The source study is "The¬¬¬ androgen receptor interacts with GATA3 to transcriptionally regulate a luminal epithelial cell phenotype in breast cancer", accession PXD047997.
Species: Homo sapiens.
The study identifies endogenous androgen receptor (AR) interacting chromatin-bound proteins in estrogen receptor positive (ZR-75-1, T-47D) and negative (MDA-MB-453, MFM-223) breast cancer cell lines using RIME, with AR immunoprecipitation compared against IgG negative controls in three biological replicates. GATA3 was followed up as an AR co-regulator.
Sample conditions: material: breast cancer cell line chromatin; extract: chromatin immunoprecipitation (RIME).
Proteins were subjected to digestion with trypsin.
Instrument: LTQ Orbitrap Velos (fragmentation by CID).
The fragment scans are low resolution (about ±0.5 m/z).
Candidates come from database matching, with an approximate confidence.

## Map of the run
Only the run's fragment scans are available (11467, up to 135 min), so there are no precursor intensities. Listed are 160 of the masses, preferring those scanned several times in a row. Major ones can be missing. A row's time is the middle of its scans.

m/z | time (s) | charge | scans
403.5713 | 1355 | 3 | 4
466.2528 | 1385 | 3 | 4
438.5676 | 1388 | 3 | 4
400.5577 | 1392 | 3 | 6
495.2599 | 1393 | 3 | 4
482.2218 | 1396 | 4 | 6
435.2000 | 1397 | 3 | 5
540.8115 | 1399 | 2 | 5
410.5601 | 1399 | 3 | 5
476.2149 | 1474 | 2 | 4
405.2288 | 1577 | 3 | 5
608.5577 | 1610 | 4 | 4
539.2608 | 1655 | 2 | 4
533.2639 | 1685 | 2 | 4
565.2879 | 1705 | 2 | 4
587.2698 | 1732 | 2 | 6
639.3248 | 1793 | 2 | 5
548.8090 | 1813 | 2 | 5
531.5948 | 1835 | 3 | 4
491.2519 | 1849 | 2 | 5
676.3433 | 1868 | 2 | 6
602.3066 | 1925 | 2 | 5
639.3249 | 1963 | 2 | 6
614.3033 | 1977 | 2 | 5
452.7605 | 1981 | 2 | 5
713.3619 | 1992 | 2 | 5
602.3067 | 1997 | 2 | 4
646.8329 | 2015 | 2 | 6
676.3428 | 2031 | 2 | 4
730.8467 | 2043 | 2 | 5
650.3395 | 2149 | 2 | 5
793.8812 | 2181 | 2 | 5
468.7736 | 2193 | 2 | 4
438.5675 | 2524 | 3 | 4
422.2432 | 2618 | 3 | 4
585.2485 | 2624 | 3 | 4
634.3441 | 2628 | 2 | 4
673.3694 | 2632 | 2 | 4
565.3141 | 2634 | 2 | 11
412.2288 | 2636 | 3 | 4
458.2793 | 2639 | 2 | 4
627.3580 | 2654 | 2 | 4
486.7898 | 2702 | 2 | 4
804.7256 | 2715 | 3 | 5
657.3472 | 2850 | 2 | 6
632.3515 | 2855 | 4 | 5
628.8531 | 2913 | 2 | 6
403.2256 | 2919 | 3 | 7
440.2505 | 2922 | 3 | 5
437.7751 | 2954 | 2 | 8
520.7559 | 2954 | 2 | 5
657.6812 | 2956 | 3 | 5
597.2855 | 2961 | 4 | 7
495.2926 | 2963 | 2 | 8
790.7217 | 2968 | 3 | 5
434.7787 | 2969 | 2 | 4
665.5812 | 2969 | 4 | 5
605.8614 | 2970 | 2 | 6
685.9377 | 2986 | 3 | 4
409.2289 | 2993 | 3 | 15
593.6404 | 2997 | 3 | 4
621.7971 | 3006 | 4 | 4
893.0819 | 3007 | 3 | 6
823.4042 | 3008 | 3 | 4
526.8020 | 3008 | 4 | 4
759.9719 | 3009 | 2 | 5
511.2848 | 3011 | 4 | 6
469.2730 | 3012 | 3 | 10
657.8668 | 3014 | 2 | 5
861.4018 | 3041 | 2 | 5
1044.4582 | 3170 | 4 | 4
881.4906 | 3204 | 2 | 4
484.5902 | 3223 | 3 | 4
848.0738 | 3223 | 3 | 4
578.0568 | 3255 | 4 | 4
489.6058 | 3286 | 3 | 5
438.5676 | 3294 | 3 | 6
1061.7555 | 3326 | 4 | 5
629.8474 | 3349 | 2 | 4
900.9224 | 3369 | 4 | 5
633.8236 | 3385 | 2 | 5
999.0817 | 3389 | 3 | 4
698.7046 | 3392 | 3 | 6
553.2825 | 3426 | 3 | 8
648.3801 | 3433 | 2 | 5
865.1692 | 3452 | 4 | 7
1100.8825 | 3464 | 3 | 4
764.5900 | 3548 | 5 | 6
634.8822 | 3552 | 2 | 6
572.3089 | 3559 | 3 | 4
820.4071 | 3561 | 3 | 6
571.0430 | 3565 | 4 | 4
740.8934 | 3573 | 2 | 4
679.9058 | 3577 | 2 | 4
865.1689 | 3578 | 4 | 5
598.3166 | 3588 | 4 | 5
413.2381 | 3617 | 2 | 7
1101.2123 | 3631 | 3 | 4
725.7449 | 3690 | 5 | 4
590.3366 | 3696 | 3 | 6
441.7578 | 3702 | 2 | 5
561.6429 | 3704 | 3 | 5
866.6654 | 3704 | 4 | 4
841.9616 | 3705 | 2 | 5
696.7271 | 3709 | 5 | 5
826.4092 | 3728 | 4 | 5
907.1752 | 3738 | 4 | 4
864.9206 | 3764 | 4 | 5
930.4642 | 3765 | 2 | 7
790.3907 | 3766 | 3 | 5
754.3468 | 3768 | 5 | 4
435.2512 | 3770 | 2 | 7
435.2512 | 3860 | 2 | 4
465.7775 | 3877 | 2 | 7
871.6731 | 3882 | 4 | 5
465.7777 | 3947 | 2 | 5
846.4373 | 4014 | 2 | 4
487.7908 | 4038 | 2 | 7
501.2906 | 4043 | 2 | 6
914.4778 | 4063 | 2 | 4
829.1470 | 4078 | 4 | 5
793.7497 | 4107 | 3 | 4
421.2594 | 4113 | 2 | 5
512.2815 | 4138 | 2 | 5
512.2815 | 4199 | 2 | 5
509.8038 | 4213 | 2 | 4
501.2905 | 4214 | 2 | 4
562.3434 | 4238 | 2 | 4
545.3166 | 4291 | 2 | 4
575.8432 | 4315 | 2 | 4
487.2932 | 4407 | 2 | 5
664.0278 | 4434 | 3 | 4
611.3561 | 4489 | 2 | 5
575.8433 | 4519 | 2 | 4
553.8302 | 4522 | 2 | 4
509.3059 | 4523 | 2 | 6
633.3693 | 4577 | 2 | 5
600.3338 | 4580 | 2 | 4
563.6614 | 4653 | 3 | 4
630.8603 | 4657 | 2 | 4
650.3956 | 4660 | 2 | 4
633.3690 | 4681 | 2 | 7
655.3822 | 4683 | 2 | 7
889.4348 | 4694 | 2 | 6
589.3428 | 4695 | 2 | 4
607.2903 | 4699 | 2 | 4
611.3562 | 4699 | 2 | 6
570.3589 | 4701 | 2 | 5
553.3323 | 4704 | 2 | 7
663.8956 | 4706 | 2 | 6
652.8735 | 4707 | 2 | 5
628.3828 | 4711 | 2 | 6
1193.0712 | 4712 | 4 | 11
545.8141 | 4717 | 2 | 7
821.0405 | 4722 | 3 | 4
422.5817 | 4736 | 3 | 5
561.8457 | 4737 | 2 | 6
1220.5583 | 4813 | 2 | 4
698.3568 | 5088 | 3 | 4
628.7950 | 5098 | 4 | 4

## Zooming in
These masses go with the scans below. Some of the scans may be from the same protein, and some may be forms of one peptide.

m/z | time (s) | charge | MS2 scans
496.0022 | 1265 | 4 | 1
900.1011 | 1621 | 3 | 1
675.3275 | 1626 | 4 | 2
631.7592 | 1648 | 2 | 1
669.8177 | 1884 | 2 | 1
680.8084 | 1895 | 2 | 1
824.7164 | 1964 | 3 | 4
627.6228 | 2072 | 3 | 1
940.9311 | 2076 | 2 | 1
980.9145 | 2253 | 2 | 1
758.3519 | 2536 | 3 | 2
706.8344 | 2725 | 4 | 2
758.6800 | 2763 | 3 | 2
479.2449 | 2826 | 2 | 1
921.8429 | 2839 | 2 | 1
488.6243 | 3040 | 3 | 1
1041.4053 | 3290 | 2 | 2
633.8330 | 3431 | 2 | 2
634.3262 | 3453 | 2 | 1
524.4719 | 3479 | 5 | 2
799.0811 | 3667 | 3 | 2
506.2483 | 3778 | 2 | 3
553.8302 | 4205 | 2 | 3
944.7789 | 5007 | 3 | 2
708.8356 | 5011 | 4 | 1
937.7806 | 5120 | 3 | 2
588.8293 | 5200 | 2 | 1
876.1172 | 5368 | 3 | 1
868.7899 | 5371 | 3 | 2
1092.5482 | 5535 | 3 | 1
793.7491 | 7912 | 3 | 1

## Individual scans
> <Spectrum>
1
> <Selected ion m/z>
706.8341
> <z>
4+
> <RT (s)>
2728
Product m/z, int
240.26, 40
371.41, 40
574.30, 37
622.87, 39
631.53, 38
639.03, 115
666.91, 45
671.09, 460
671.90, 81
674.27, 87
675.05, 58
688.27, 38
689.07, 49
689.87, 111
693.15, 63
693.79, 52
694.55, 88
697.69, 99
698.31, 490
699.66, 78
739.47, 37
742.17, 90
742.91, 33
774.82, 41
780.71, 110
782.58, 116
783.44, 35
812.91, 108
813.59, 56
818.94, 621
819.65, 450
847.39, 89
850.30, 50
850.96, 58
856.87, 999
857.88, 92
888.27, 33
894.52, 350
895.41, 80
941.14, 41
Assignment: GSLLDDSAGKSTEDTAEYSPFKGGYTK
Match probability: 0.90
Other candidates: -
Protein: Androgen receptor (AR, P10275)
Identified fragments: 856.87 [y24(3+)], 818.94 [y23(3+)], 894.52 [y25(3+)], 782.58 [y14(2+)], 639.03 [y11(2+)], 780.71 [y22(3+) or b23-H2O(3+)], 812.91 [y23-H2O(3+)], 742.17 [y21(3+)], 674.27 [y12(2+)], 689.07 [b14(2+)], 941.14 [y17(2+)], 240.26 [b3-H2O], 371.41 [b4], 688.27 [b7], 631.53 [b13(2+)], 739.47 [b15(2+)], 574.30 [y10(2+)]

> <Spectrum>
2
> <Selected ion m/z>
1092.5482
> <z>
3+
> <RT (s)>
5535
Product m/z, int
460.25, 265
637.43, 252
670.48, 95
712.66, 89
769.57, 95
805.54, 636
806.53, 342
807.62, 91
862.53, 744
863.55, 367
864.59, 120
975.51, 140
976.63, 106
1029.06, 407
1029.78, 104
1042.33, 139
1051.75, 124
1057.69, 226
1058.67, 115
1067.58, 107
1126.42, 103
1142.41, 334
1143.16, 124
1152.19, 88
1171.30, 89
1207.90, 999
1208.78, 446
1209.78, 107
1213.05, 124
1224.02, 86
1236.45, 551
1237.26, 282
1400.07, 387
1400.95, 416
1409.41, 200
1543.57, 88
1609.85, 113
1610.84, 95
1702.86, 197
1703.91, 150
Assignment: GLPQQLPAPPDEDDSAAPSTLSLLGPTFPGLSS
Match probability: 0.60
Other candidates: something unlisted (0.40)
Protein: Androgen receptor (AR, P10275), if the peptide is right
Identified fragments: 1207.90 [b24(2+)], 862.53 [y9], 805.54 [b8 or y8], 1236.45 [b25(2+)], 1400.07 [b28-H2O(2+)], 863.55 [y9 M+1], 1142.41 [b23-H2O(2+)], 460.25 [y5], 637.43 [b6], 1702.86 [b17], 1703.91 [b17 M+1], 975.51 [y10], 1042.33 [b21-H2O(2+)], 976.63 [y10 M+1]

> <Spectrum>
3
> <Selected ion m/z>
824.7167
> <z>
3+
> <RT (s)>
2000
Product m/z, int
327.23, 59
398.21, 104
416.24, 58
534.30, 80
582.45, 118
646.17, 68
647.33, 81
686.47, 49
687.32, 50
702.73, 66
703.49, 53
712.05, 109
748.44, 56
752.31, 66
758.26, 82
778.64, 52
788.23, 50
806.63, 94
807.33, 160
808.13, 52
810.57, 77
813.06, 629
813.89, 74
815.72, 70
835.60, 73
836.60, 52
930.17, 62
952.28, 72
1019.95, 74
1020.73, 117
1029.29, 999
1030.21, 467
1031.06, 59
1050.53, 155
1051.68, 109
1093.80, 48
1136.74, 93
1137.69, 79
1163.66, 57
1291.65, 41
Assignment: EASGAPTSSKDN[Deamidated]YLGGTSTISDNAK
Match probability: 0.90
Other candidates: -
Protein: Androgen receptor (AR, P10275)
Identified fragments: 1029.29 [y20(2+)], 1050.53 [y11], 582.45 [y12(2+)], 1051.68 [y11 M+1], 712.05 [b14(2+)], 398.21 [b5-H2O], 1136.74 [y23(2+)], 758.26 [y23(3+)], 647.33 [y6], 534.30 [y5], 810.57 [b17-H2O(2+)], 835.60 [y8], 930.17 [y18(2+)], 327.23 [b4-H2O], 416.24 [b5], 748.44 [y7], 788.23 [b9], 686.47 [y20(3+)], 1291.65 [b13-H2O]

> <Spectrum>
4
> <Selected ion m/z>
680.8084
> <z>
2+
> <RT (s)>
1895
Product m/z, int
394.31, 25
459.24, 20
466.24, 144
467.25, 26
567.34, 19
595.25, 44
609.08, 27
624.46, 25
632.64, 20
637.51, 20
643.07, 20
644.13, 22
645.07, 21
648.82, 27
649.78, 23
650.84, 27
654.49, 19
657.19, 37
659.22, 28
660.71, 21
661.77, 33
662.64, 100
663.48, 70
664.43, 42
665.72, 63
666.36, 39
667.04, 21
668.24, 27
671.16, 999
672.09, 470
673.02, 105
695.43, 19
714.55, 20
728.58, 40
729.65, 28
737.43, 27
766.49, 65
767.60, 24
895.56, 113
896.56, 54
Assignment: SGALDEAAAYQSR plus a sodium ion in place of a proton (+21.982 Da), site not determined
Match probability: 0.90
Other candidates: -
Protein: Androgen receptor (AR, P10275)
Identified fragments: 466.24 [b5], 895.56 [y8], 766.49 [y7], 896.56 [y8 M+1], 595.25 [b6], 666.36 [b7], 737.43 [b8], 467.25 [b5 M+1], 624.46 [y5], 767.60 [y7 M+1]

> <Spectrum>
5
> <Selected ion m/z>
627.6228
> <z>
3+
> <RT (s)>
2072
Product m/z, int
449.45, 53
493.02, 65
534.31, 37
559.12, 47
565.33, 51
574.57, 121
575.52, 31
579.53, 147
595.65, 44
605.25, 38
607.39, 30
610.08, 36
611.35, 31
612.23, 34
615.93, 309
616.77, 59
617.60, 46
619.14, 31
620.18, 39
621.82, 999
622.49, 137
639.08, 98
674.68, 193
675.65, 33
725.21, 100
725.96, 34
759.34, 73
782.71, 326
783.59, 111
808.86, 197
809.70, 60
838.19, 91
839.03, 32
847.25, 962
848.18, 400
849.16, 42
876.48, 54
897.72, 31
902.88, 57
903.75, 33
Against scan 1, this peptide measures about 943.46 Da lighter. The peaks in common include that scan's y10(2+), y11(2+), y12(2+) and y14(2+).
Assignment: STEDTAEYSPFKGGYTK
Match probability: 0.99
Other candidates: -
Protein: Androgen receptor (AR, P10275)
Identified fragments: 621.82 [p-H2O(3+)], 847.25 [y15(2+)], 782.71 [y14(2+)], 674.68 [y12(2+)], 574.57 [y10(2+)], 725.21 [y13(2+)], 639.08 [y11(2+)], 838.19 [y15-H2O(2+) or y15-NH3(2+)], 605.25 [b6], 534.31 [b5]

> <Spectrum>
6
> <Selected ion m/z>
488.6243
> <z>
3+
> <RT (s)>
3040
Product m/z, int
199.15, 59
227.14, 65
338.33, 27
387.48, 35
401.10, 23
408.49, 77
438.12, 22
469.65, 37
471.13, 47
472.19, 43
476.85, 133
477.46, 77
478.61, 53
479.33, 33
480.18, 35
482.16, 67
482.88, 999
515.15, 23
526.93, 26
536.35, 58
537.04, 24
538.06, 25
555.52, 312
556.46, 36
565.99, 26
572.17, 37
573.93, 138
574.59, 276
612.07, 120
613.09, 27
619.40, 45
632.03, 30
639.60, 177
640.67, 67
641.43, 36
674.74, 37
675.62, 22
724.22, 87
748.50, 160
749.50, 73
Assignment: LKQLHEEVNLLK
Match probability: 0.85
Other candidates: something unlisted (0.15)
Protein: Coiled-coil domain-containing protein 149 (CCDC149, Q6ZUS6)
Identified fragments: 482.88 [p-H2O(3+)], 612.07 [y10(2+)]

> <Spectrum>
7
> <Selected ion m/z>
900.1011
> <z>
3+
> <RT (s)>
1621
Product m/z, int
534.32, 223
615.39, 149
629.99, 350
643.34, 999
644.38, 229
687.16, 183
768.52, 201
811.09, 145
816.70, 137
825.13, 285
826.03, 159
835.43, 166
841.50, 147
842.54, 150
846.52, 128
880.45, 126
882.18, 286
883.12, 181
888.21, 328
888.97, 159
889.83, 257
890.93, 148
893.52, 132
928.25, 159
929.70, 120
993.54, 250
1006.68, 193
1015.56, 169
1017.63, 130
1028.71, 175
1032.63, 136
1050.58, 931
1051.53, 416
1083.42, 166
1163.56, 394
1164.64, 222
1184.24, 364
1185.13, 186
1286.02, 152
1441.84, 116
Compared with scan 3, the neutral mass is about 226.15 Da heavier. Recurring here: scan 3's y5, y8, y11 and y18(2+). Shifted by that mass, divided by the ion's charge: scan 3's b14(2+) to 825.13 (b16(2+) here).
Assignment: AREASGAPTSSKDNYLGGTSTISDNAK
Match probability: 0.99
Other candidates: -
Protein: Androgen receptor (AR, P10275)
Identified fragments: 643.34 [b7], 1050.58 [y11], 1051.53 [y11 M+1], 1163.56 [y12], 1184.24 [b24(2+)], 629.99 [b13(2+)], 882.18 [b18(2+)], 825.13 [b16(2+)], 993.54 [y10], 644.38 [b7 M+1], 534.32 [y5], 1164.64 [y12 M+1], 768.52 [b15(2+)], 687.16 [b14(2+)], 1028.71 [y20(2+)], 1015.56 [b11], 835.43 [y8], 842.54 [y16(2+)], 615.39 [a7], 841.50 [b9], 1032.63 [y11-H2O], 1017.63 [b21-H2O(2+)], 929.70 [y18(2+)]

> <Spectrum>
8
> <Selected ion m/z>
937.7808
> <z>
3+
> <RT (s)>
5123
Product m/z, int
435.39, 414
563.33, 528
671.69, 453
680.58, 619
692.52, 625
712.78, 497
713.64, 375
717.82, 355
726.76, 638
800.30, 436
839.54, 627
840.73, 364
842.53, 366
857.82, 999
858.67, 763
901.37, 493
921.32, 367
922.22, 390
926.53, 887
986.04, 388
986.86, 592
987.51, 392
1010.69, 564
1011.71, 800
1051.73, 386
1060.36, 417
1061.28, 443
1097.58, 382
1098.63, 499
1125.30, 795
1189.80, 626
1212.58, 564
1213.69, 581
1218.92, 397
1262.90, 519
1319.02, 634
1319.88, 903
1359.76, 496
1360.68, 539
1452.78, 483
Assignment: FN[Deamidated]LDLTHPVEDGIFDSGNFEQFLR
Match probability: 0.65
Other candidates: something unlisted (0.35)
Protein: Ribosomal protein eL22-like (RPL22L1, Q6P5R6), if the peptide is right
Identified fragments: 857.82 [b15(2+)], 1125.30 [b20(2+)], 726.76 [b13(2+)], 1319.02 [b23(2+)], 839.54 [y6], 692.52 [y5], 680.58 [y11(2+)], 986.86 [b18(2+)], 1010.69 [y8], 1212.58 [y10], 563.33 [y4], 1262.90 [b22(2+)], 1359.76 [y11], 901.37 [b16(2+)], 1452.78 [b13], 800.30 [b14(2+)], 435.39 [y3], 1218.92 [y21(2+)], 1097.58 [y9], 842.53 [b7], 840.73 [y6 M+1]

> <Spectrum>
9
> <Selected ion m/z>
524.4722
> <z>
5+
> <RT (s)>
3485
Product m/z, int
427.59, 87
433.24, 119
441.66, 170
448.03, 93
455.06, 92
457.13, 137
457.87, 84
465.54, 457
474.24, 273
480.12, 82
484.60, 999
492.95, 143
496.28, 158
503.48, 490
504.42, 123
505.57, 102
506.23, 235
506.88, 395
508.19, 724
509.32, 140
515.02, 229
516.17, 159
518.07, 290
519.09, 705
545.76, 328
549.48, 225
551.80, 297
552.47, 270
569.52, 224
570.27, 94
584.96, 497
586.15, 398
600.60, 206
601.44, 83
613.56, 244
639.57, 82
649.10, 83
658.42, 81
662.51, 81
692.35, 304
Assignment: DYYNFPLALAGPPPPPPPPHPHAR
Match probability: 0.99
Other candidates: -
Protein: Androgen receptor (AR, P10275)
Identified fragments: 484.60 [y14(3+)], 508.19 [y15(3+)], 503.48 [y9(2+)], 465.54 [y13(3+)], 545.76 [y16(3+)], 649.10 [y12(2+)], 480.12 [y4]

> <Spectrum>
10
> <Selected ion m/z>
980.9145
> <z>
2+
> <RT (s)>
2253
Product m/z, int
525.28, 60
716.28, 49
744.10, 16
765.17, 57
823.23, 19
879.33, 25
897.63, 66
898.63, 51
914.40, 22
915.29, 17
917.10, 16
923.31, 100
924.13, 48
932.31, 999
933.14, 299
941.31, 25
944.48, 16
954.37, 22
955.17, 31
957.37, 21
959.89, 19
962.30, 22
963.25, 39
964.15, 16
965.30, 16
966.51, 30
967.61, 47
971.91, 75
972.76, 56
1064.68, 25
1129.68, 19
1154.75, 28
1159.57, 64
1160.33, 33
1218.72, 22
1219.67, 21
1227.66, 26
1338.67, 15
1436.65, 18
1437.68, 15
Assignment: STEDTAEYS[Phospho]PFKGGYTK
Match probability: 0.70
Other candidates: something unlisted (0.30)
Protein: Androgen receptor (AR, P10275), if the peptide is right
Identified fragments: 932.31 [p-H3PO4(2+)], 525.28 [y5], 765.17 [y13(2+)], 1227.66 [y10], 1129.68 [y10-H3PO4], 1436.65 [b12], 1437.68 [b12 M+1]

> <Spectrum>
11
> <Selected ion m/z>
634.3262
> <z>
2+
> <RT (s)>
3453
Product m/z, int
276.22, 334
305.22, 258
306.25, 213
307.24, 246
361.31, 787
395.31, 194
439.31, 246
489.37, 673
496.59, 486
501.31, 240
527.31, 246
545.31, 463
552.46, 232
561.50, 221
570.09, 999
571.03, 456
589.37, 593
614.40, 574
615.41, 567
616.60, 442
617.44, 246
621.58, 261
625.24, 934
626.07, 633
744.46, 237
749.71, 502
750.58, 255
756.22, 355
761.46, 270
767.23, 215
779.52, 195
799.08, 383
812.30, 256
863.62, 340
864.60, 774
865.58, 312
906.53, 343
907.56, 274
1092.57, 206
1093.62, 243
Assignment: GAFQN[Deamidated]LFQSVR
Match probability: 0.90
Other candidates: -
Protein: Androgen receptor (AR, P10275)
Identified fragments: 625.24 [p-H2O(2+)], 361.31 [y3], 864.60 [y7], 489.37 [y4], 614.40 [b6-H2O], 749.71 [y6], 276.22 [b3], 865.58 [y7 M+1], 907.56 [b8], 761.46 [b7-H2O], 750.58 [y6 M+1], 1093.62 [b10], 501.31 [b5-H2O], 561.50 [y9-H2O(2+)], 779.52 [b7]

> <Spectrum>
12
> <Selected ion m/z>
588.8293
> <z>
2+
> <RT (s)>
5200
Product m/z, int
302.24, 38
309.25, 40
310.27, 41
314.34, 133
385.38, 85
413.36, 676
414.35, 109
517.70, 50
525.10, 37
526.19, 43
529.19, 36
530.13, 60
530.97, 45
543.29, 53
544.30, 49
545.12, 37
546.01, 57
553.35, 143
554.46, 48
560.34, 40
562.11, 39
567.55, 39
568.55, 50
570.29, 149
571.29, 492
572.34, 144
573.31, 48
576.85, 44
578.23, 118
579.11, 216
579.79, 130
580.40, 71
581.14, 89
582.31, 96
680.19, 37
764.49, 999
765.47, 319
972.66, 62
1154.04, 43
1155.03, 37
Assignment: SLLVPSDFLSV
Match probability: 0.55
Other candidates: something unlisted (0.45)
Protein: Cell cycle and apoptosis regulator protein 2 (CCAR2, Q8N163), if the peptide is right
Identified fragments: 764.49 [y7], 413.36 [b4], 765.47 [y7 M+1], 314.34 [b3], 579.79 [p-H2O(2+)], 414.35 [b4 M+1], 385.38 [a4], 972.66 [b9]

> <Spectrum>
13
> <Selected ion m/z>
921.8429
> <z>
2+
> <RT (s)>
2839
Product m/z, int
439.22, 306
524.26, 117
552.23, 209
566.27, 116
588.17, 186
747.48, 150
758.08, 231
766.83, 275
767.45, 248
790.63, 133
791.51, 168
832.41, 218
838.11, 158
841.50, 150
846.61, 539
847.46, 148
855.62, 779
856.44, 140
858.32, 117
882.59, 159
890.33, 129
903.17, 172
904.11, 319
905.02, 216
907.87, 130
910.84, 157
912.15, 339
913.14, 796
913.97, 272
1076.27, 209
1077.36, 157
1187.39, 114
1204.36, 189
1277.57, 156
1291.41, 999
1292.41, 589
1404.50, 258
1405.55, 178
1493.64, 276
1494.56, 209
Assignment: YFQISQDEDESESED, carrying a sodium ion in place of a proton (+21.982 Da) at an undetermined site
Match probability: 0.90
Other candidates: -
Protein: Ribosomal protein eL22-like (RPL22L1, Q6P5R6)
Identified fragments: 1291.41 [y11], 913.14 [p-H2O(2+)], 1292.41 [y11 M+1], 439.22 [b3], 1493.64 [b12], 1404.50 [y12], 767.45 [b6], 832.41 [y7], 1494.56 [b12 M+1], 552.23 [b4], 1076.27 [y9], 1204.36 [y10], 588.17 [y5], 1405.55 [y12 M+1], 882.59 [b7], 1077.36 [y9 M+1], 524.26 [a4], 1187.39 [y10-NH3]

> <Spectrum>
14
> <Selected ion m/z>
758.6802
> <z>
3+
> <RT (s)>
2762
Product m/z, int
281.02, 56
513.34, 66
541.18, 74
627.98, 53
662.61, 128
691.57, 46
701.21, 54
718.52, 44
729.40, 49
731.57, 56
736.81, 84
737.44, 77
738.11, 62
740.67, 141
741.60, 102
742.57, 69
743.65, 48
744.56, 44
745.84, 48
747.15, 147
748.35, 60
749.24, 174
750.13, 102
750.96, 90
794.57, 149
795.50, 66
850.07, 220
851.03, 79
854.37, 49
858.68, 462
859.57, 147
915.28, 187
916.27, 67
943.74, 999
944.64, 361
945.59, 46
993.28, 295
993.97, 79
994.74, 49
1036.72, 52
Assignment: SNSVGIQDAFN[Deamidated]DGSDSTFQKR
Match probability: 0.30
Other candidates: SN[Deamidated]SVGIQDAFNDGSDSTFQKR (0.25); SNSVGIQ[Deamidated]DAFNDGSDSTFQKR (0.20); something unlisted (0.25)
The fragments leave the site open.
Protein: AT-rich interactive domain-containing protein 1A (ARID1A, O14497), if the peptide is right
Identified fragments, assuming the first: 943.74 [y17(2+)], 858.68 [y15(2+)], 993.28 [y18(2+)], 850.07 [y15-H2O(2+)], 915.28 [y16(2+)], 662.61 [y18(3+) or y5-NH3], 737.44 [y13(2+)], 541.18 [b6-NH3], 513.34 [y9(2+)], 854.37 [b9-H2O], 745.84 [b15-H2O(2+)]

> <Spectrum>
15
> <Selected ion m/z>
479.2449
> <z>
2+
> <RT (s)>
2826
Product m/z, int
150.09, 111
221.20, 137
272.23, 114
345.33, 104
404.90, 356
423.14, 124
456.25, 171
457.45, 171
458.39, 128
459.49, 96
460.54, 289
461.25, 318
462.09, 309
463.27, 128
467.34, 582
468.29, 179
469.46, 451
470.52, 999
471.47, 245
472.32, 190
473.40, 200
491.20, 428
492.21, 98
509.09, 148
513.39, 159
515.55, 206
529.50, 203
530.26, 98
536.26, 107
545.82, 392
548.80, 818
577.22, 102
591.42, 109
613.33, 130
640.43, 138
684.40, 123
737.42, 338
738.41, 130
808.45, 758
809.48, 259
Assignment: AAGPGLGNVAM
Match probability: 0.60
Other candidates: something unlisted (0.40)
Protein: AT-rich interactive domain-containing protein 1A (ARID1A, O14497), if the peptide is right
Identified fragments: 470.52 [p-H2O(2+)], 808.45 [b10], 467.34 [b6], 491.20 [y5], 737.42 [b9], 809.48 [b10 M+1], 468.29 [b6 M+1], 221.20 [y2], 738.41 [b9 M+1], 150.09 [y1], 492.21 [y5 M+1]

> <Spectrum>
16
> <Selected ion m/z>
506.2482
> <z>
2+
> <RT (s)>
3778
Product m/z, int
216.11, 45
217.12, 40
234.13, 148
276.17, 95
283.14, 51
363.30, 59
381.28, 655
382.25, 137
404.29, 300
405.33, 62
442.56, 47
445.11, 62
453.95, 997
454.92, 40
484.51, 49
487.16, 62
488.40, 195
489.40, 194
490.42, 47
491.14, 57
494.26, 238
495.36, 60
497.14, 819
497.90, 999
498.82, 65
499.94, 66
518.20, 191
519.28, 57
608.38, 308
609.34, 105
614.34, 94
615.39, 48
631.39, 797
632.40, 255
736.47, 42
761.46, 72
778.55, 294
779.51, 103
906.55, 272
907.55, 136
Assignment: GAFQNLFQS
Match probability: 0.99
Other candidates: -
Protein: Androgen receptor (AR, P10275)
Identified fragments: 497.14 [p-H2O(2+)], 631.39 [b6], 381.28 [y3], 608.38 [y5], 404.29 [b4], 778.55 [b7], 906.55 [b8], 632.40 [b6 M+1], 494.26 [y4], 518.20 [b5], 234.13 [y2], 382.25 [y3 M+1], 907.55 [b8 M+1], 609.34 [y5 M+1], 779.51 [b7 M+1], 276.17 [b3], 614.34 [b6-NH3], 761.46 [b7-NH3], 405.33 [b4 M+1], 495.36 [y4 M+1], 363.30 [y3-H2O], 519.28 [b5 M+1], 615.39 [b6-NH3 M+1], 216.11 [y2-H2O], 736.47 [y6]

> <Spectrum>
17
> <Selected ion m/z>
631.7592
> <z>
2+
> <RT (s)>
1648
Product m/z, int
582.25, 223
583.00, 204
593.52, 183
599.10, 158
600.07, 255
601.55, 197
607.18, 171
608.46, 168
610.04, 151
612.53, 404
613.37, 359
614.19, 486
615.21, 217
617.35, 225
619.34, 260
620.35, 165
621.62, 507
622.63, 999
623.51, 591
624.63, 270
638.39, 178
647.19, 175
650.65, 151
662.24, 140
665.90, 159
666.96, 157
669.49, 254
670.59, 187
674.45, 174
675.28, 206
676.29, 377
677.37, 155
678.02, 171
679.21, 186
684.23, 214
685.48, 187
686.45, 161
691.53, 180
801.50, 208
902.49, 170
Assignment: NDMTYN[Deamidated]YANR
Match probability: 0.25
Other candidates: NDMTYNYAN[Deamidated]R (0.20); something unlisted (0.55)
The fragments leave the site open.
Protein: AT-rich interactive domain-containing protein 1A (ARID1A, O14497), if the peptide is right
Identified fragments, assuming the first: 622.63 [p-H2O(2+)], 801.50 [y6], 638.39 [y5], 607.18 [b5-H2O], 902.49 [y7]

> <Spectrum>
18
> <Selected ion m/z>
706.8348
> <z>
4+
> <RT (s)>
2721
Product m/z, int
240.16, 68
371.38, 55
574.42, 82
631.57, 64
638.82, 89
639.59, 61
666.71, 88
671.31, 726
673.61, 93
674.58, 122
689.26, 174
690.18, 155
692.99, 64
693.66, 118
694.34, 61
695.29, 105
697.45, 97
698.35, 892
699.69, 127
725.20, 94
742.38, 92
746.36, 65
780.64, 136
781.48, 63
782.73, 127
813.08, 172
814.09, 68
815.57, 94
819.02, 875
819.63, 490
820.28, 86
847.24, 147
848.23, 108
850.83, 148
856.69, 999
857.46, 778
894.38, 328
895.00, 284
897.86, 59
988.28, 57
Same precursor as scan 1 and at about the same time. Recurring here: scan 1's b13(2+), y10(2+), y11(2+), y12(2+), y14(2+), y23(3+), y24(3+) and y25(3+).
Assignment: GSLLDDSAGKSTEDTAEYSPFKGGYTK
Match probability: 0.90
Other candidates: -
Protein: Androgen receptor (AR, P10275)
Identified fragments: 856.69 [y24(3+)], 819.02 [y23(3+)], 894.38 [y25(3+)], 847.24 [y15(2+)], 780.64 [y22(3+) or b23-H2O(3+)], 782.73 [y14(2+)], 674.58 [y12(2+)], 725.20 [y13(2+)], 742.38 [y21(3+) or b8-NH3], 638.82 [y11(2+)], 574.42 [y10(2+)], 240.16 [b3-H2O], 631.57 [b13(2+)], 897.86 [y16(2+)], 371.38 [b4]

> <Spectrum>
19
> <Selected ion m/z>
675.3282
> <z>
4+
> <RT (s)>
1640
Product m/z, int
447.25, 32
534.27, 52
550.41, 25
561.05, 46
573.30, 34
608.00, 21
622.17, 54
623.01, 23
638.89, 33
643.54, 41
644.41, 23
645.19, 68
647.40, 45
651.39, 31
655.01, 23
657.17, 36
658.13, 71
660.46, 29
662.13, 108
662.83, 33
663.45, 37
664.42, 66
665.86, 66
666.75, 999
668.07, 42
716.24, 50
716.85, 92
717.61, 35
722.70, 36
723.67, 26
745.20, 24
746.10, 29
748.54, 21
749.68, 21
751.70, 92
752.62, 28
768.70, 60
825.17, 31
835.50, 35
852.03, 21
Against scan 3, the neutral mass is about 226.16 Da heavier. The peaks in common include scan 3's y5, y6, y7 and y8.
Assignment: AREASGAPTSSKDNYLGGTSTISDNAK
Match probability: 0.90
Other candidates: -
Protein: Androgen receptor (AR, P10275)
Identified fragments: 716.85 [b22-NH3(3+) or b22-H2O(3+)], 751.70 [b23(3+)], 534.27 [y5], 647.40 [y6], 835.50 [y8], 447.25 [y4], 748.54 [y7]

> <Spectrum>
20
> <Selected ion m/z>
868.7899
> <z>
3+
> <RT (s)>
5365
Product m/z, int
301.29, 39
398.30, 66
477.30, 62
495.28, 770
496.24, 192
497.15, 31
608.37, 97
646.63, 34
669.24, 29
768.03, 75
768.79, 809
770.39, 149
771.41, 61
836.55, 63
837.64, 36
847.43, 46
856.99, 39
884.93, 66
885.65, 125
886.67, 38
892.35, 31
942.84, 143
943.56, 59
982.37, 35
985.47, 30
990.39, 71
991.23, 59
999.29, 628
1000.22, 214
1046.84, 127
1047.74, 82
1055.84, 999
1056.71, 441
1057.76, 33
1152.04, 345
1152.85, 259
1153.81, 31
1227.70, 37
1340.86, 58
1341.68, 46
Assignment: QEGLDGGLPEEVLFGNLDLLPPPGK
Match probability: 0.90
Other candidates: -
Protein: Cell cycle and apoptosis regulator protein 2 (CCAR2, Q8N163)
Identified fragments: 1055.84 [b20(2+)], 495.28 [y5], 999.29 [b19(2+)], 496.24 [y5 M+1], 770.39 [b8], 942.84 [b18(2+)], 1046.84 [b20-H2O(2+)], 608.37 [y6], 398.30 [y4], 884.93 [b17(2+)], 836.55 [y8], 477.30 [y5-H2O], 301.29 [y3], 837.64 [y8 M+1]

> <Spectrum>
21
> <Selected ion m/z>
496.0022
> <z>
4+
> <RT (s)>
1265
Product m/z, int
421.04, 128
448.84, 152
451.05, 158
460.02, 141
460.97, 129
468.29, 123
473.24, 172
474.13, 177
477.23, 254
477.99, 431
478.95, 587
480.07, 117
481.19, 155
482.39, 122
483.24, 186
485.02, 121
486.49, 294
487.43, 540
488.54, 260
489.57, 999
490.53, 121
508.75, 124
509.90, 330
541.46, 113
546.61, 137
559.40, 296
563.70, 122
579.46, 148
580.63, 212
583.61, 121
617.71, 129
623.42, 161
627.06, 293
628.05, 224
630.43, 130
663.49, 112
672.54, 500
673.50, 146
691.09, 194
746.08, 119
Assignment: LKSQSGQIKEEDFEQSK
Match probability: 0.99
Other candidates: -
Protein: Transcription factor 20 (TCF20, Q9UGU0)
Identified fragments: 672.54 [b12(2+)], 627.06 [y10(2+)], 691.09 [y11(2+)], 746.08 [b13(2+)]

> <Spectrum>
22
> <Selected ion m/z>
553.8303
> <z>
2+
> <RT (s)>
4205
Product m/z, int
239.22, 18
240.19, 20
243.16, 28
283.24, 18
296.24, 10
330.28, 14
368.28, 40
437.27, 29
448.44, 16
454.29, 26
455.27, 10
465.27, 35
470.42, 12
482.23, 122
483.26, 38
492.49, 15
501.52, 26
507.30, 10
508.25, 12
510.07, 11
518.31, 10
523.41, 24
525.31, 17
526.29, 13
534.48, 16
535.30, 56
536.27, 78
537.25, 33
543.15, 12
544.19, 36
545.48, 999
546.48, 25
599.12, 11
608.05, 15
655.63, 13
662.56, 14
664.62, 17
Assignment: unassigned

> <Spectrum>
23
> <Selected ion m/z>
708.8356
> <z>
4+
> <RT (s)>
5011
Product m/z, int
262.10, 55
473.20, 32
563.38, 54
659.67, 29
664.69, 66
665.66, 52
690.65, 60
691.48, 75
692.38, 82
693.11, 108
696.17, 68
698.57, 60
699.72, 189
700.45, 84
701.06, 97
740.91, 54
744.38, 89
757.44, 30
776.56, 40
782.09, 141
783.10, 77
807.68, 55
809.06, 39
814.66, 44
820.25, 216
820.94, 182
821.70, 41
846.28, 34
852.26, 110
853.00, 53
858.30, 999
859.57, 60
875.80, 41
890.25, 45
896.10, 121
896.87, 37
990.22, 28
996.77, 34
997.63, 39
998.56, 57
Assignment: FNLDLTHPVEDGIFDSGNFEQFLR with a sodium ion in place of a proton (+21.982 Da); the site is not settled
Match probability: 0.40
Other candidates: something unlisted (0.60)
Protein: Ribosomal protein eL22-like (RPL22L1, Q6P5R6), if the peptide is right
Identified fragments: 820.25 [y21(3+)], 782.09 [y20(3+)], 896.10 [y23(3+)], 744.38 [y19(3+)], 692.38 [y5], 691.48 [y11(2+)], 262.10 [b2], 563.38 [y4], 776.56 [y13(2+)], 997.63 [b18(2+)], 473.20 [b4-NH3]

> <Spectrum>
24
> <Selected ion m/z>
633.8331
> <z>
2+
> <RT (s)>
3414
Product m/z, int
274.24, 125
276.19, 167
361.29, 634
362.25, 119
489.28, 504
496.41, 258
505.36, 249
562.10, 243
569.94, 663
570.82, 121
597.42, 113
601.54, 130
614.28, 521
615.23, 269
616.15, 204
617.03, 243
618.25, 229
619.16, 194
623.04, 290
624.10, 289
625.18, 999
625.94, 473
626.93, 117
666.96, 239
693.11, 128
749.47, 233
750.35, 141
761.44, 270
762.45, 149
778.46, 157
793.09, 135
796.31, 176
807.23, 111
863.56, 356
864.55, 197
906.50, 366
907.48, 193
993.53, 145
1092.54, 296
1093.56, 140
Relative to scan 11, this peptide measures about 0.99 Da lighter. Shared peaks include that scan's b3, y3, y4 and y6.
Assignment: GAFQNLFQSVR
Match probability: 0.99
Other candidates: -
Protein: Androgen receptor (AR, P10275)
Identified fragments: 625.18 [p-H2O(2+)], 569.94 [y9(2+)], 361.29 [y3], 489.28 [y4], 906.50 [b8], 863.56 [y7], 1092.54 [b10], 761.44 [b7-NH3], 496.41 [y8(2+)], 749.47 [y6], 864.55 [y7 M+1], 907.48 [b8 M+1], 276.19 [b3], 778.46 [b7], 762.45 [b7-NH3 M+1], 993.53 [b9], 750.35 [y6 M+1], 1093.56 [b10 M+1], 274.24 [y2], 362.25 [y3 M+1]

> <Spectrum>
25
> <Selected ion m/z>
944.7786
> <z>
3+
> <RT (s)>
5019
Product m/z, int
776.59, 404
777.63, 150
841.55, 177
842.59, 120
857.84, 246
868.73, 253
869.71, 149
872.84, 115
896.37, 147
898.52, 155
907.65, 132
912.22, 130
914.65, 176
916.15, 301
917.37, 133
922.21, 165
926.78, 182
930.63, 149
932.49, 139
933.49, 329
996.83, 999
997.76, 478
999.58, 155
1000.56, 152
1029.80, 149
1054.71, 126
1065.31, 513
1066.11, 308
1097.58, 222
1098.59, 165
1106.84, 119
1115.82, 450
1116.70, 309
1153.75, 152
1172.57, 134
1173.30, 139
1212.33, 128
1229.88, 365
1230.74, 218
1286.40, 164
Assignment: FNLDLTHPVEDGIFDSGNFEQFLR with a sodium ion in place of a proton (+21.982 Da); the site is not settled
Match probability: 0.40
Other candidates: something unlisted (0.60)
Protein: Ribosomal protein eL22-like (RPL22L1, Q6P5R6), if the peptide is right
Identified fragments: 996.83 [y17(2+)], 1065.31 [y18(2+)], 1115.82 [y19(2+)], 1229.88 [y21(2+)], 868.73 [b15(2+)], 1097.58 [y9], 841.55 [b7], 1098.59 [y9 M+1], 1286.40 [y22(2+)], 898.52 [y15(2+)], 912.22 [b16(2+)], 842.59 [b7 M+1]

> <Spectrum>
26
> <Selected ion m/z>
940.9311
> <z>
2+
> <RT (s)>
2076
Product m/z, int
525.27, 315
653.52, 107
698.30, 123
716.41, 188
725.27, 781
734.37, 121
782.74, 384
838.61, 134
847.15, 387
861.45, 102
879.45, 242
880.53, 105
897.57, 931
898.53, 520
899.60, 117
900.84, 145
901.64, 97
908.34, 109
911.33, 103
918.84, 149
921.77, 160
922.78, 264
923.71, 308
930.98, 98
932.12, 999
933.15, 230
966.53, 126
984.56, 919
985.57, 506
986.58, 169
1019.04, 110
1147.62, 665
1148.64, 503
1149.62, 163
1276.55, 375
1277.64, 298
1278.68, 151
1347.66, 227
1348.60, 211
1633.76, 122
Same neutral mass as scan 5, in a different charge state and at about the same time. Shared peaks include that scan's y13(2+), y14(2+) and y15(2+).
Assignment: STEDTAEYSPFKGGYTK
Match probability: 0.99
Other candidates: -
Protein: Androgen receptor (AR, P10275)
Identified fragments: 932.12 [p-H2O(2+)], 897.57 [y8], 984.56 [y9], 725.27 [y13(2+)], 1147.62 [y10], 898.53 [y8 M+1], 985.57 [y9 M+1], 1148.64 [y10 M+1], 847.15 [y15(2+)], 782.74 [y14(2+)], 1276.55 [y11], 525.27 [y5], 1277.64 [y11 M+1], 879.45 [b8-H2O or y8-H2O], 1347.66 [y12], 1348.60 [y12 M+1], 966.53 [y9-H2O or b9-H2O], 1633.76 [b15], 734.37 [b7], 653.52 [y6]

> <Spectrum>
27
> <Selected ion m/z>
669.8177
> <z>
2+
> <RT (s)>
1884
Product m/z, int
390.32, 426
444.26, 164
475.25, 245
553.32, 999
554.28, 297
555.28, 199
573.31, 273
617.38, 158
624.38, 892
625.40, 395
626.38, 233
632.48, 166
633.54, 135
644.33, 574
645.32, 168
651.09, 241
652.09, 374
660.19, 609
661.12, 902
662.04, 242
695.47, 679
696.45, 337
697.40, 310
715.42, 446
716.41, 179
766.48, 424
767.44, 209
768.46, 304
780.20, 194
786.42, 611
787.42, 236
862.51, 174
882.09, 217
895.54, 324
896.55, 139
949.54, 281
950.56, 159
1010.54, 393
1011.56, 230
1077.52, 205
Against scan 4, this peptide measures about 21.98 Da lighter. Shared peaks include scan 4's y5, y7 and y8. Shifted by that mass: that scan's b5 to 444.26, b6 to 573.31, b7 to 644.33, b8 to 715.42.
Assignment: SGALDEAAAYQSR
Match probability: 0.99
Other candidates: -
Protein: Androgen receptor (AR, P10275)
Identified fragments: 553.32 [y4], 661.12 [p-H2O(2+)], 624.38 [y5], 695.47 [y6], 786.42 [b9], 644.33 [b7], 715.42 [b8], 390.32 [y3], 766.48 [y7], 625.40 [y5 M+1], 1010.54 [y9], 696.45 [y6 M+1], 895.54 [y8], 768.46 [b9-H2O], 554.28 [y4 M+1], 949.54 [b10], 573.31 [b6], 787.42 [b9 M+1], 1011.56 [y9 M+1], 767.44 [y7 M+1], 1077.52 [b11], 716.41 [b8 M+1], 645.32 [b7 M+1], 444.26 [b5], 950.56 [b10 M+1], 617.38 [y12-H2O(2+)], 896.55 [y8 M+1]

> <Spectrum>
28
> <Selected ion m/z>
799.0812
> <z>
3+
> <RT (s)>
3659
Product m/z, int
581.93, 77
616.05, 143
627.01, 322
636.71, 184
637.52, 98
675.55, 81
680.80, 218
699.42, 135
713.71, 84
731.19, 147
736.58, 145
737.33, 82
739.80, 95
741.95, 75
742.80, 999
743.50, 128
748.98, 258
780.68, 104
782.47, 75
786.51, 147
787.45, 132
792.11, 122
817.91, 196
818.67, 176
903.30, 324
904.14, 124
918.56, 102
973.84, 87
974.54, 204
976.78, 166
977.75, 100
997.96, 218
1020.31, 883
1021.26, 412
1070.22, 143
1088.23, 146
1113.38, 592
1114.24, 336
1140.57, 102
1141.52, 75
Assignment: AVSVSM[Oxidation]GLGVEALEHLSPGEQLR
Match probability: 0.99
Other candidates: -
Protein: Androgen receptor (AR, P10275)
Identified fragments: 742.80 [y21(3+)], 1020.31 [y19(2+)], 1113.38 [y21(2+)], 903.30 [y17(2+)], 748.98 [b15(2+)], 680.80 [b14(2+) or y19(3+)], 817.91 [y15(2+)], 976.78 [y18(2+)], 786.51 [y7], 616.05 [b13(2+)], 699.42 [y6], 743.50 [b8-H2O], 739.80 [y13(2+) or b15-H2O(2+)], 713.71 [y20(3+)], 675.55 [y12(2+)]

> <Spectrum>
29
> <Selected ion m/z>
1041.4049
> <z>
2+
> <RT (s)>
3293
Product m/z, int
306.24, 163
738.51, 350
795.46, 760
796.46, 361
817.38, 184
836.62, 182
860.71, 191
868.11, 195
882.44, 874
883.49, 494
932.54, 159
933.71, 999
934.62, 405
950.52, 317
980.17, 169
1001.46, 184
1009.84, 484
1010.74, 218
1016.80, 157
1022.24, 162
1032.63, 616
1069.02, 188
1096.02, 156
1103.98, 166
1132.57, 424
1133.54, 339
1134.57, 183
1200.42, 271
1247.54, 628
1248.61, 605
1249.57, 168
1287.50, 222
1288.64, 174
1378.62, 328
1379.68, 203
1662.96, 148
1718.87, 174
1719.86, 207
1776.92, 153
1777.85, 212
Assignment: SEM[Oxidation]GPWMDSYSGPYGDMR
Match probability: 0.85
Other candidates: SEMGPWM[Oxidation]DSYSGPYGDMR (0.05)
The fragments leave the site open.
Protein: Androgen receptor (AR, P10275)
Identified fragments, assuming the first: 933.71 [y16(2+)], 882.44 [y8], 795.46 [y7], 1247.54 [y11], 1032.63 [p-H2O(2+)], 1248.61 [y11 M+1], 883.49 [y8 M+1], 1132.57 [y10], 796.46 [y7 M+1], 738.51 [y6], 1133.54 [y10 M+1], 1378.62 [y12], 950.52 [b8], 1200.42 [b10], 1287.50 [b11], 1719.86 [y15 M+1], 1379.68 [y12 M+1], 817.38 [b7-H2O], 1288.64 [b11 M+1], 1718.87 [y15], 306.24 [y2], 932.54 [b8-H2O]

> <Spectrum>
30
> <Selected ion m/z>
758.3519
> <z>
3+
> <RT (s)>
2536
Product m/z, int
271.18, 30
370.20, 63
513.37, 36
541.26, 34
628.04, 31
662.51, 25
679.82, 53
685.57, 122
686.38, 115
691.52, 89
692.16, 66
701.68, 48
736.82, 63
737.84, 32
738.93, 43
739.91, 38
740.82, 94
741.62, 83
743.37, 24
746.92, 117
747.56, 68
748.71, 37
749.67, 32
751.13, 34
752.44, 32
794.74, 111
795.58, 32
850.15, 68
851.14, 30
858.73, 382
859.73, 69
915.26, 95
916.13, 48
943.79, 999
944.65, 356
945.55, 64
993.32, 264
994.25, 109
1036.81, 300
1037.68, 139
Assignment: SNSVGIQDAFNDGSDSTFQKR
Match probability: 0.99
Other candidates: -
Protein: AT-rich interactive domain-containing protein 1A (ARID1A, O14497)
Identified fragments: 943.79 [y17(2+)], 858.73 [y15(2+)], 1036.81 [y19(2+)], 993.32 [y18(2+)], 685.57 [y19-H2O(3+)], 794.74 [y14(2+)], 915.26 [y16(2+)], 691.52 [y19(3+)], 736.82 [y13(2+)], 370.20 [b4-H2O], 513.37 [y9(2+)], 541.26 [b6-NH3], 752.44 [p-H2O(3+)], 628.04 [y11(2+)], 271.18 [b3-H2O]

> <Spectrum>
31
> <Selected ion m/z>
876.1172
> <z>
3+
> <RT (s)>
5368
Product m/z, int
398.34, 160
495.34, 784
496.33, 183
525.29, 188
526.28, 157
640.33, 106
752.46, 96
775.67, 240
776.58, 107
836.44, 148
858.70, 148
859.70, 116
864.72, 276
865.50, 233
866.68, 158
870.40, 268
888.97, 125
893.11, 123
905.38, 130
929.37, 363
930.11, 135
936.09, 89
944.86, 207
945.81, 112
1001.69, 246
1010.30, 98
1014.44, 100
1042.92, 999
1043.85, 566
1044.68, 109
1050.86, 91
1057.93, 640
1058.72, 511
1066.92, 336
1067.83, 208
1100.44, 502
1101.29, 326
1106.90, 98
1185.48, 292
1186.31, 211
Assignment: QEGLDGGLPEEVLFGNLDLLPPPGK with a sodium ion in place of a proton (+21.982 Da) (unlocalised)
Match probability: 0.40
Other candidates: something unlisted (0.60)
Protein: Cell cycle and apoptosis regulator protein 2 (CCAR2, Q8N163), if the peptide is right
Identified fragments: 1042.92 [y20(2+)], 495.34 [y5], 1057.93 [b20-H2O(2+)], 1100.44 [y21(2+)], 929.37 [y17(2+)], 1066.92 [b20(2+)], 1185.48 [y23(2+)], 870.40 [p-H2O(3+)], 525.29 [b5-H2O], 496.33 [y5 M+1], 398.34 [y4], 836.44 [y8], 640.33 [b7-NH3], 1014.44 [y19(2+)], 1010.30 [b19(2+)], 752.46 [b8-H2O]

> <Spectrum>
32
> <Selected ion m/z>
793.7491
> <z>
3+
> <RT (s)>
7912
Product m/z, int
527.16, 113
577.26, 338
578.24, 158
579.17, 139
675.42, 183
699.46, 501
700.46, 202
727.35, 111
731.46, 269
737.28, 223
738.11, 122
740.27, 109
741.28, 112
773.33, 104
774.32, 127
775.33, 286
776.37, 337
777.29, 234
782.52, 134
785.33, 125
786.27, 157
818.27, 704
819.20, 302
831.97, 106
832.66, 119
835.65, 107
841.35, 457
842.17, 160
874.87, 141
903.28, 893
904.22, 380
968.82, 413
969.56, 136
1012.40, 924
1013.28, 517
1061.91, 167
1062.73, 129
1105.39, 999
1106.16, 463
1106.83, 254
Relative to scan 28, this peptide measures about 16.00 Da lighter. The peaks in common include that scan's y6, y7, y12(2+), y15(2+) and y17(2+). Shifted by that mass, divided by the ion's charge: scan 28's b15(2+) to 741.28, y18(2+) to 968.82, y19(2+) to 1012.40, y21(2+) to 1105.39, y21(3+) to 737.28.
Assignment: AVSVSMGLGVEALEHLSPGEQLR
Match probability: 0.99
Other candidates: -
Protein: Androgen receptor (AR, P10275)
Identified fragments: 1105.39 [y21(2+)], 1012.40 [y19(2+)], 903.28 [y17(2+)], 818.27 [y15(2+)], 699.46 [y6], 841.35 [b17(2+)], 968.82 [y18(2+)], 737.28 [y21(3+)], 700.46 [y6 M+1], 675.42 [y12(2+)], 1061.91 [y20(2+)], 786.27 [y7], 874.87 [y16(2+)], 741.28 [b15(2+)], 727.35 [b8-H2O], 740.27 [y13(2+)], 831.97 [b17-H2O(2+)]

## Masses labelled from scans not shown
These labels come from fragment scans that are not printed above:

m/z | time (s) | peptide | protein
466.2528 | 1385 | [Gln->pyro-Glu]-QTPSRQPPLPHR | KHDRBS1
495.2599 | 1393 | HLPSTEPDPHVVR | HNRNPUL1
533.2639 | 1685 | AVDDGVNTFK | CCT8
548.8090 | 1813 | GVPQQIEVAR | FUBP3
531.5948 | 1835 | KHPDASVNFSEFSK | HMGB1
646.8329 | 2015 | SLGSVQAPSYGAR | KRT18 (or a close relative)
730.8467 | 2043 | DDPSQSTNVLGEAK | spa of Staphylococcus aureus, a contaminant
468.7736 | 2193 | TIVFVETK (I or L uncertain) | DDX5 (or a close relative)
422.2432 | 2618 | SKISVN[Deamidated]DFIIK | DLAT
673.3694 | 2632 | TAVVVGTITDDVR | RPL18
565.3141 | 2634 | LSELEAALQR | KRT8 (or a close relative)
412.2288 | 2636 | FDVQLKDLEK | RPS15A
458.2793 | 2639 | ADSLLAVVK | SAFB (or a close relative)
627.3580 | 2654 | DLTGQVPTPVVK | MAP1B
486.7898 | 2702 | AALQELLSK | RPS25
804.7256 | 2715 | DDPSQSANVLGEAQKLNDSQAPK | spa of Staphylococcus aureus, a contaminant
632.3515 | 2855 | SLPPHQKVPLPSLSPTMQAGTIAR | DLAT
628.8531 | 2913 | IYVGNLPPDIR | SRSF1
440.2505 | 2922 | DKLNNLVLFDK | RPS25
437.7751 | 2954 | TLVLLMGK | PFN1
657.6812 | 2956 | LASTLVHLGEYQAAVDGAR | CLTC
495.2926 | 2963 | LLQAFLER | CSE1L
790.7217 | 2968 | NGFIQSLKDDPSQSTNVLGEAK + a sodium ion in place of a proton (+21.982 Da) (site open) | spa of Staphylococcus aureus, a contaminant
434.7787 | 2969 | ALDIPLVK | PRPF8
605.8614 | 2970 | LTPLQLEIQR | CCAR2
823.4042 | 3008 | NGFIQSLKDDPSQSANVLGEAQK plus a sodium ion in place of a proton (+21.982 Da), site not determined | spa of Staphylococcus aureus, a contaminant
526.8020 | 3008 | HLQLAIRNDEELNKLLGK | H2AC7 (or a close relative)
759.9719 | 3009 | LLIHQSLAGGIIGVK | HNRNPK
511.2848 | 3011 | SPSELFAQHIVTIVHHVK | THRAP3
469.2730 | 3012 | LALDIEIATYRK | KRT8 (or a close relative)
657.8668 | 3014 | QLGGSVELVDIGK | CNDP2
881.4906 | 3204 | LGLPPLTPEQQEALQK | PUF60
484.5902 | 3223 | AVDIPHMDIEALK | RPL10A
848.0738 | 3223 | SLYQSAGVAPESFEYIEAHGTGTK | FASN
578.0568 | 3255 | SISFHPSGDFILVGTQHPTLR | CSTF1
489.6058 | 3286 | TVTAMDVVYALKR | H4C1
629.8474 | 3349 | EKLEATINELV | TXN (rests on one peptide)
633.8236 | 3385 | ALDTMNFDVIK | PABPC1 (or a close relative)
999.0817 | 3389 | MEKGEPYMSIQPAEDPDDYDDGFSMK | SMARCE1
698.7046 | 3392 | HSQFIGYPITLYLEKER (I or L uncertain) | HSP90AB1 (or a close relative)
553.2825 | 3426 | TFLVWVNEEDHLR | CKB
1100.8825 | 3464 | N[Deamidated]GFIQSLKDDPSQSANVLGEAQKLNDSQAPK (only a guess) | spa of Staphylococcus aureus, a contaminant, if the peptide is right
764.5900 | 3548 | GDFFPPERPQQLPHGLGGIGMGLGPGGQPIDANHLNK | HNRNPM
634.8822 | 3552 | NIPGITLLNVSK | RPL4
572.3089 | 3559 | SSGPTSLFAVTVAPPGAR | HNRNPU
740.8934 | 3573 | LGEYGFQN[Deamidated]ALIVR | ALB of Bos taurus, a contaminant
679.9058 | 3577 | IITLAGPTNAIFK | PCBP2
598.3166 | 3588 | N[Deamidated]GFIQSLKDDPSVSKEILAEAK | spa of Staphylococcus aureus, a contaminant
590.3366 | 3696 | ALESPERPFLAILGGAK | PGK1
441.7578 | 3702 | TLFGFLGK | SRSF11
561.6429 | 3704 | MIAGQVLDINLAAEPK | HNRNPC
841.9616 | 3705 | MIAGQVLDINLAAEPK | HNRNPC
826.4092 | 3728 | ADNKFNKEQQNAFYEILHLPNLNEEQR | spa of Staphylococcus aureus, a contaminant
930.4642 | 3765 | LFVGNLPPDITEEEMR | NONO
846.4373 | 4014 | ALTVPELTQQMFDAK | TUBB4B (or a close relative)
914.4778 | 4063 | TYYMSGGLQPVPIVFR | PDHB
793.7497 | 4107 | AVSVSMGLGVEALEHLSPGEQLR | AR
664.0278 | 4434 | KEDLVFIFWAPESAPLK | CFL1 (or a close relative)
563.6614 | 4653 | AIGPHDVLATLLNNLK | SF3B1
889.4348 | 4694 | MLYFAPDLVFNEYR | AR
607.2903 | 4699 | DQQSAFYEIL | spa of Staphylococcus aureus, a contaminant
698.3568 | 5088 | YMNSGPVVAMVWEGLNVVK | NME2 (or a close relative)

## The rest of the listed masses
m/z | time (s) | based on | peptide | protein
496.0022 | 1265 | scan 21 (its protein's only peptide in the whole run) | LKSQSGQIKEEDFEQSK | TCF20 (rests on one peptide)
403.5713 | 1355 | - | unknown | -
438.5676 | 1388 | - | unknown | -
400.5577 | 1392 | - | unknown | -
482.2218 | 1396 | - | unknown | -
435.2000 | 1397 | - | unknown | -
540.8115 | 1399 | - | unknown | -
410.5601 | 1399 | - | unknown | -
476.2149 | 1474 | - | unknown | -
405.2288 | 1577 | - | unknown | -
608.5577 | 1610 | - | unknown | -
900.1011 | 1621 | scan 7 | AREASGAPTSSKDNYLGGTSTISDNAK | AR
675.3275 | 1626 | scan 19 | AREASGAPTSSKDNYLGGTSTISDNAK | AR
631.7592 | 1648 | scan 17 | NDMTYN[Deamidated]YANR (only a guess) | ARID1A, if the peptide is right
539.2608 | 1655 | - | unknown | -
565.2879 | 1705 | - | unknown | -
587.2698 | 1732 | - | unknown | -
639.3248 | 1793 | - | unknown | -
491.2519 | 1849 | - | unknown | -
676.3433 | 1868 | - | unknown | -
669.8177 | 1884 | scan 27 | SGALDEAAAYQSR | AR
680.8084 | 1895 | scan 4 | SGALDEAAAYQSR with a sodium ion in place of a proton (+21.982 Da) (unlocalised) | AR
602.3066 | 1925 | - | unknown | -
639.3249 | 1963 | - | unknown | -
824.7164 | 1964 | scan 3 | EASGAPTSSKDN[Deamidated]YLGGTSTISDNAK | AR
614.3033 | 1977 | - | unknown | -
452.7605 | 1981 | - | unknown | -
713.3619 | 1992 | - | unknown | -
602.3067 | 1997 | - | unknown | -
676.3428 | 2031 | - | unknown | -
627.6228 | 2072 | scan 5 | STEDTAEYSPFKGGYTK | AR
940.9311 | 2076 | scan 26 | STEDTAEYSPFKGGYTK | AR
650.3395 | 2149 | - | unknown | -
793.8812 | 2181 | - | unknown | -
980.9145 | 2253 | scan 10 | STEDTAEYS[Phospho]PFKGGYTK (uncertain) | AR, if the peptide is right
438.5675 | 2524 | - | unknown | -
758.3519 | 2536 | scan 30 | SNSVGIQDAFNDGSDSTFQKR | ARID1A
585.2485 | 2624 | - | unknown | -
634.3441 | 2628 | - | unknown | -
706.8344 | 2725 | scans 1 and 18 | GSLLDDSAGKSTEDTAEYSPFKGGYTK | AR
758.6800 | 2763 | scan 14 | SNSVGIQDAFN[Deamidated]DGSDSTFQKR (only a guess) | ARID1A, if the peptide is right
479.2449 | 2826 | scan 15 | AAGPGLGNVAM (uncertain) | ARID1A, if the peptide is right
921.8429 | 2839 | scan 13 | YFQISQDEDESESED, carrying a sodium ion in place of a proton (+21.982 Da) at an undetermined site | RPL22L1
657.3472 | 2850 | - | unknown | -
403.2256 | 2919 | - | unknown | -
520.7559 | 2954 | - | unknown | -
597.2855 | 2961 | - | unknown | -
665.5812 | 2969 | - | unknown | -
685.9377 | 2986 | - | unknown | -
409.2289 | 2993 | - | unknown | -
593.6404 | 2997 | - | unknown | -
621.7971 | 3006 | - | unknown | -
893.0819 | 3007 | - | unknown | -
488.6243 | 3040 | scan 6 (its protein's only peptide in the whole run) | LKQLHEEVNLLK | CCDC149 (rests on one peptide)
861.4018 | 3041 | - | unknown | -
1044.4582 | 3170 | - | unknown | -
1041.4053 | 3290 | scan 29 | SEM[Oxidation]GPWMDSYSGPYGDMR (site uncertain) | AR
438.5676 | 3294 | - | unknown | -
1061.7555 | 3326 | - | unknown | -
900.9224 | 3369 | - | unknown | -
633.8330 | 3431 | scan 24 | GAFQNLFQSVR | AR
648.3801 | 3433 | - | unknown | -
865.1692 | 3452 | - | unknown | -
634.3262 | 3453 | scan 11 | GAFQN[Deamidated]LFQSVR | AR
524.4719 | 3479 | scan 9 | DYYNFPLALAGPPPPPPPPHPHAR | AR
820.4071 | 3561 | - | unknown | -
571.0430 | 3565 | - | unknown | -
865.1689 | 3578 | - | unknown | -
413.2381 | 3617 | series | likely a PEG-type polymer or detergent, in a series 44.026 Da apart in neutral mass | -
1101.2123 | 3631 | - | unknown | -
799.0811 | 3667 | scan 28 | AVSVSM[Oxidation]GLGVEALEHLSPGEQLR | AR
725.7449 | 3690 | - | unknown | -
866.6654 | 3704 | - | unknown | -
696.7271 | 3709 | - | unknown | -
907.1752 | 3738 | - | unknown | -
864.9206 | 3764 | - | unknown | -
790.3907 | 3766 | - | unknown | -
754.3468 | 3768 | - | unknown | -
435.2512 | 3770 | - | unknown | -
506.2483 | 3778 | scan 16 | GAFQNLFQS | AR
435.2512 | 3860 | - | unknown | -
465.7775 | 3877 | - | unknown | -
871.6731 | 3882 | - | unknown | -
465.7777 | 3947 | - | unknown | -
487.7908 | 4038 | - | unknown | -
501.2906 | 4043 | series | likely a PEG-type polymer or detergent, in a series 44.026 Da apart in neutral mass | -
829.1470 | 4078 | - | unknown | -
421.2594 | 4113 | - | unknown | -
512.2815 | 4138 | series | likely a PEG-type polymer or detergent, in a series 44.026 Da apart in neutral mass | -
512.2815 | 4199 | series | likely a PEG-type polymer or detergent, in a series 44.026 Da apart in neutral mass | -
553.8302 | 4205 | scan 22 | unknown | -
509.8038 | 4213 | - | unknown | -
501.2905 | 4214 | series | likely a PEG-type polymer or detergent, in a series 44.026 Da apart in neutral mass | -
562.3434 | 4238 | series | likely a PEG-type polymer or detergent, in a series 44.026 Da apart in neutral mass | -
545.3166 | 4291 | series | likely a PEG-type polymer or detergent, in a series 44.026 Da apart in neutral mass | -
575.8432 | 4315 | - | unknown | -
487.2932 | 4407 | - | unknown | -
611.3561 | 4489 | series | likely a PEG-type polymer or detergent, in a series 44.026 Da apart in neutral mass | -
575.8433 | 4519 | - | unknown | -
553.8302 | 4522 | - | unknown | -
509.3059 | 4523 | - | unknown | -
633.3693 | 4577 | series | likely a PEG-type polymer or detergent, in a series 44.026 Da apart in neutral mass | -
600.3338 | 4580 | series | likely a PEG-type polymer or detergent, in a series 44.026 Da apart in neutral mass | -
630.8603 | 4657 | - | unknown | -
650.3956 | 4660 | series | likely a PEG-type polymer or detergent, in a series 44.026 Da apart in neutral mass | -
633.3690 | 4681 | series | likely a PEG-type polymer or detergent, in a series 44.026 Da apart in neutral mass | -
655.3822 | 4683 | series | likely a PEG-type polymer or detergent, in a series 44.026 Da apart in neutral mass | -
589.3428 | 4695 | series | likely a PEG-type polymer or detergent, in a series 44.026 Da apart in neutral mass | -
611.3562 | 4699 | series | likely a PEG-type polymer or detergent, in a series 44.026 Da apart in neutral mass | -
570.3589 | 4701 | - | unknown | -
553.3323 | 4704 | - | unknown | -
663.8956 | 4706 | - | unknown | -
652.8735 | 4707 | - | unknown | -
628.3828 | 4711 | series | likely a PEG-type polymer or detergent, in a series 44.026 Da apart in neutral mass | -
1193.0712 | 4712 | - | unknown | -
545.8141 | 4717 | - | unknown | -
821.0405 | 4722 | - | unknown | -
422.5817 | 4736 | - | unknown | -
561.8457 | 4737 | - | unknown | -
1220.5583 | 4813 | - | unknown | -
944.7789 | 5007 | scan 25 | FNLDLTHPVEDGIFDSGNFEQFLR and a sodium ion in place of a proton (+21.982 Da), position not fixed by the fragments (only a guess) | RPL22L1, if the peptide is right
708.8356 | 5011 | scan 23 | FNLDLTHPVEDGIFDSGNFEQFLR, carrying a sodium ion in place of a proton (+21.982 Da) at an undetermined site (only a guess) | RPL22L1, if the peptide is right
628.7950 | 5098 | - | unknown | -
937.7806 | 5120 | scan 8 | FN[Deamidated]LDLTHPVEDGIFDSGNFEQFLR (uncertain) | RPL22L1, if the peptide is right
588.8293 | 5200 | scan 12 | SLLVPSDFLSV (uncertain) | CCAR2, if the peptide is right
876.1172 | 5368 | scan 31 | QEGLDGGLPEEVLFGNLDLLPPPGK with a sodium ion in place of a proton (+21.982 Da) (unlocalised) (only a guess) | CCAR2, if the peptide is right
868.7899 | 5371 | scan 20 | QEGLDGGLPEEVLFGNLDLLPPPGK | CCAR2
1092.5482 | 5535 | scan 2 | GLPQQLPAPPDEDDSAAPSTLSLLGPTFPGLSS (uncertain) | AR, if the peptide is right
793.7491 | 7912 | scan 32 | AVSVSMGLGVEALEHLSPGEQLR | AR

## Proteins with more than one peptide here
- Scans 1, 3, 4, 5, 7, 9, 11, 16, 18, 19, 24, 26, 27, 28, 29 and 32: 10 peptides of Androgen receptor (AR, P10275). These scans cover residues 21-31, 211-237, 242-264, 292-318, 350-386 and 522-539 of its 920 residues. Scans 2 and 10 may belong here too.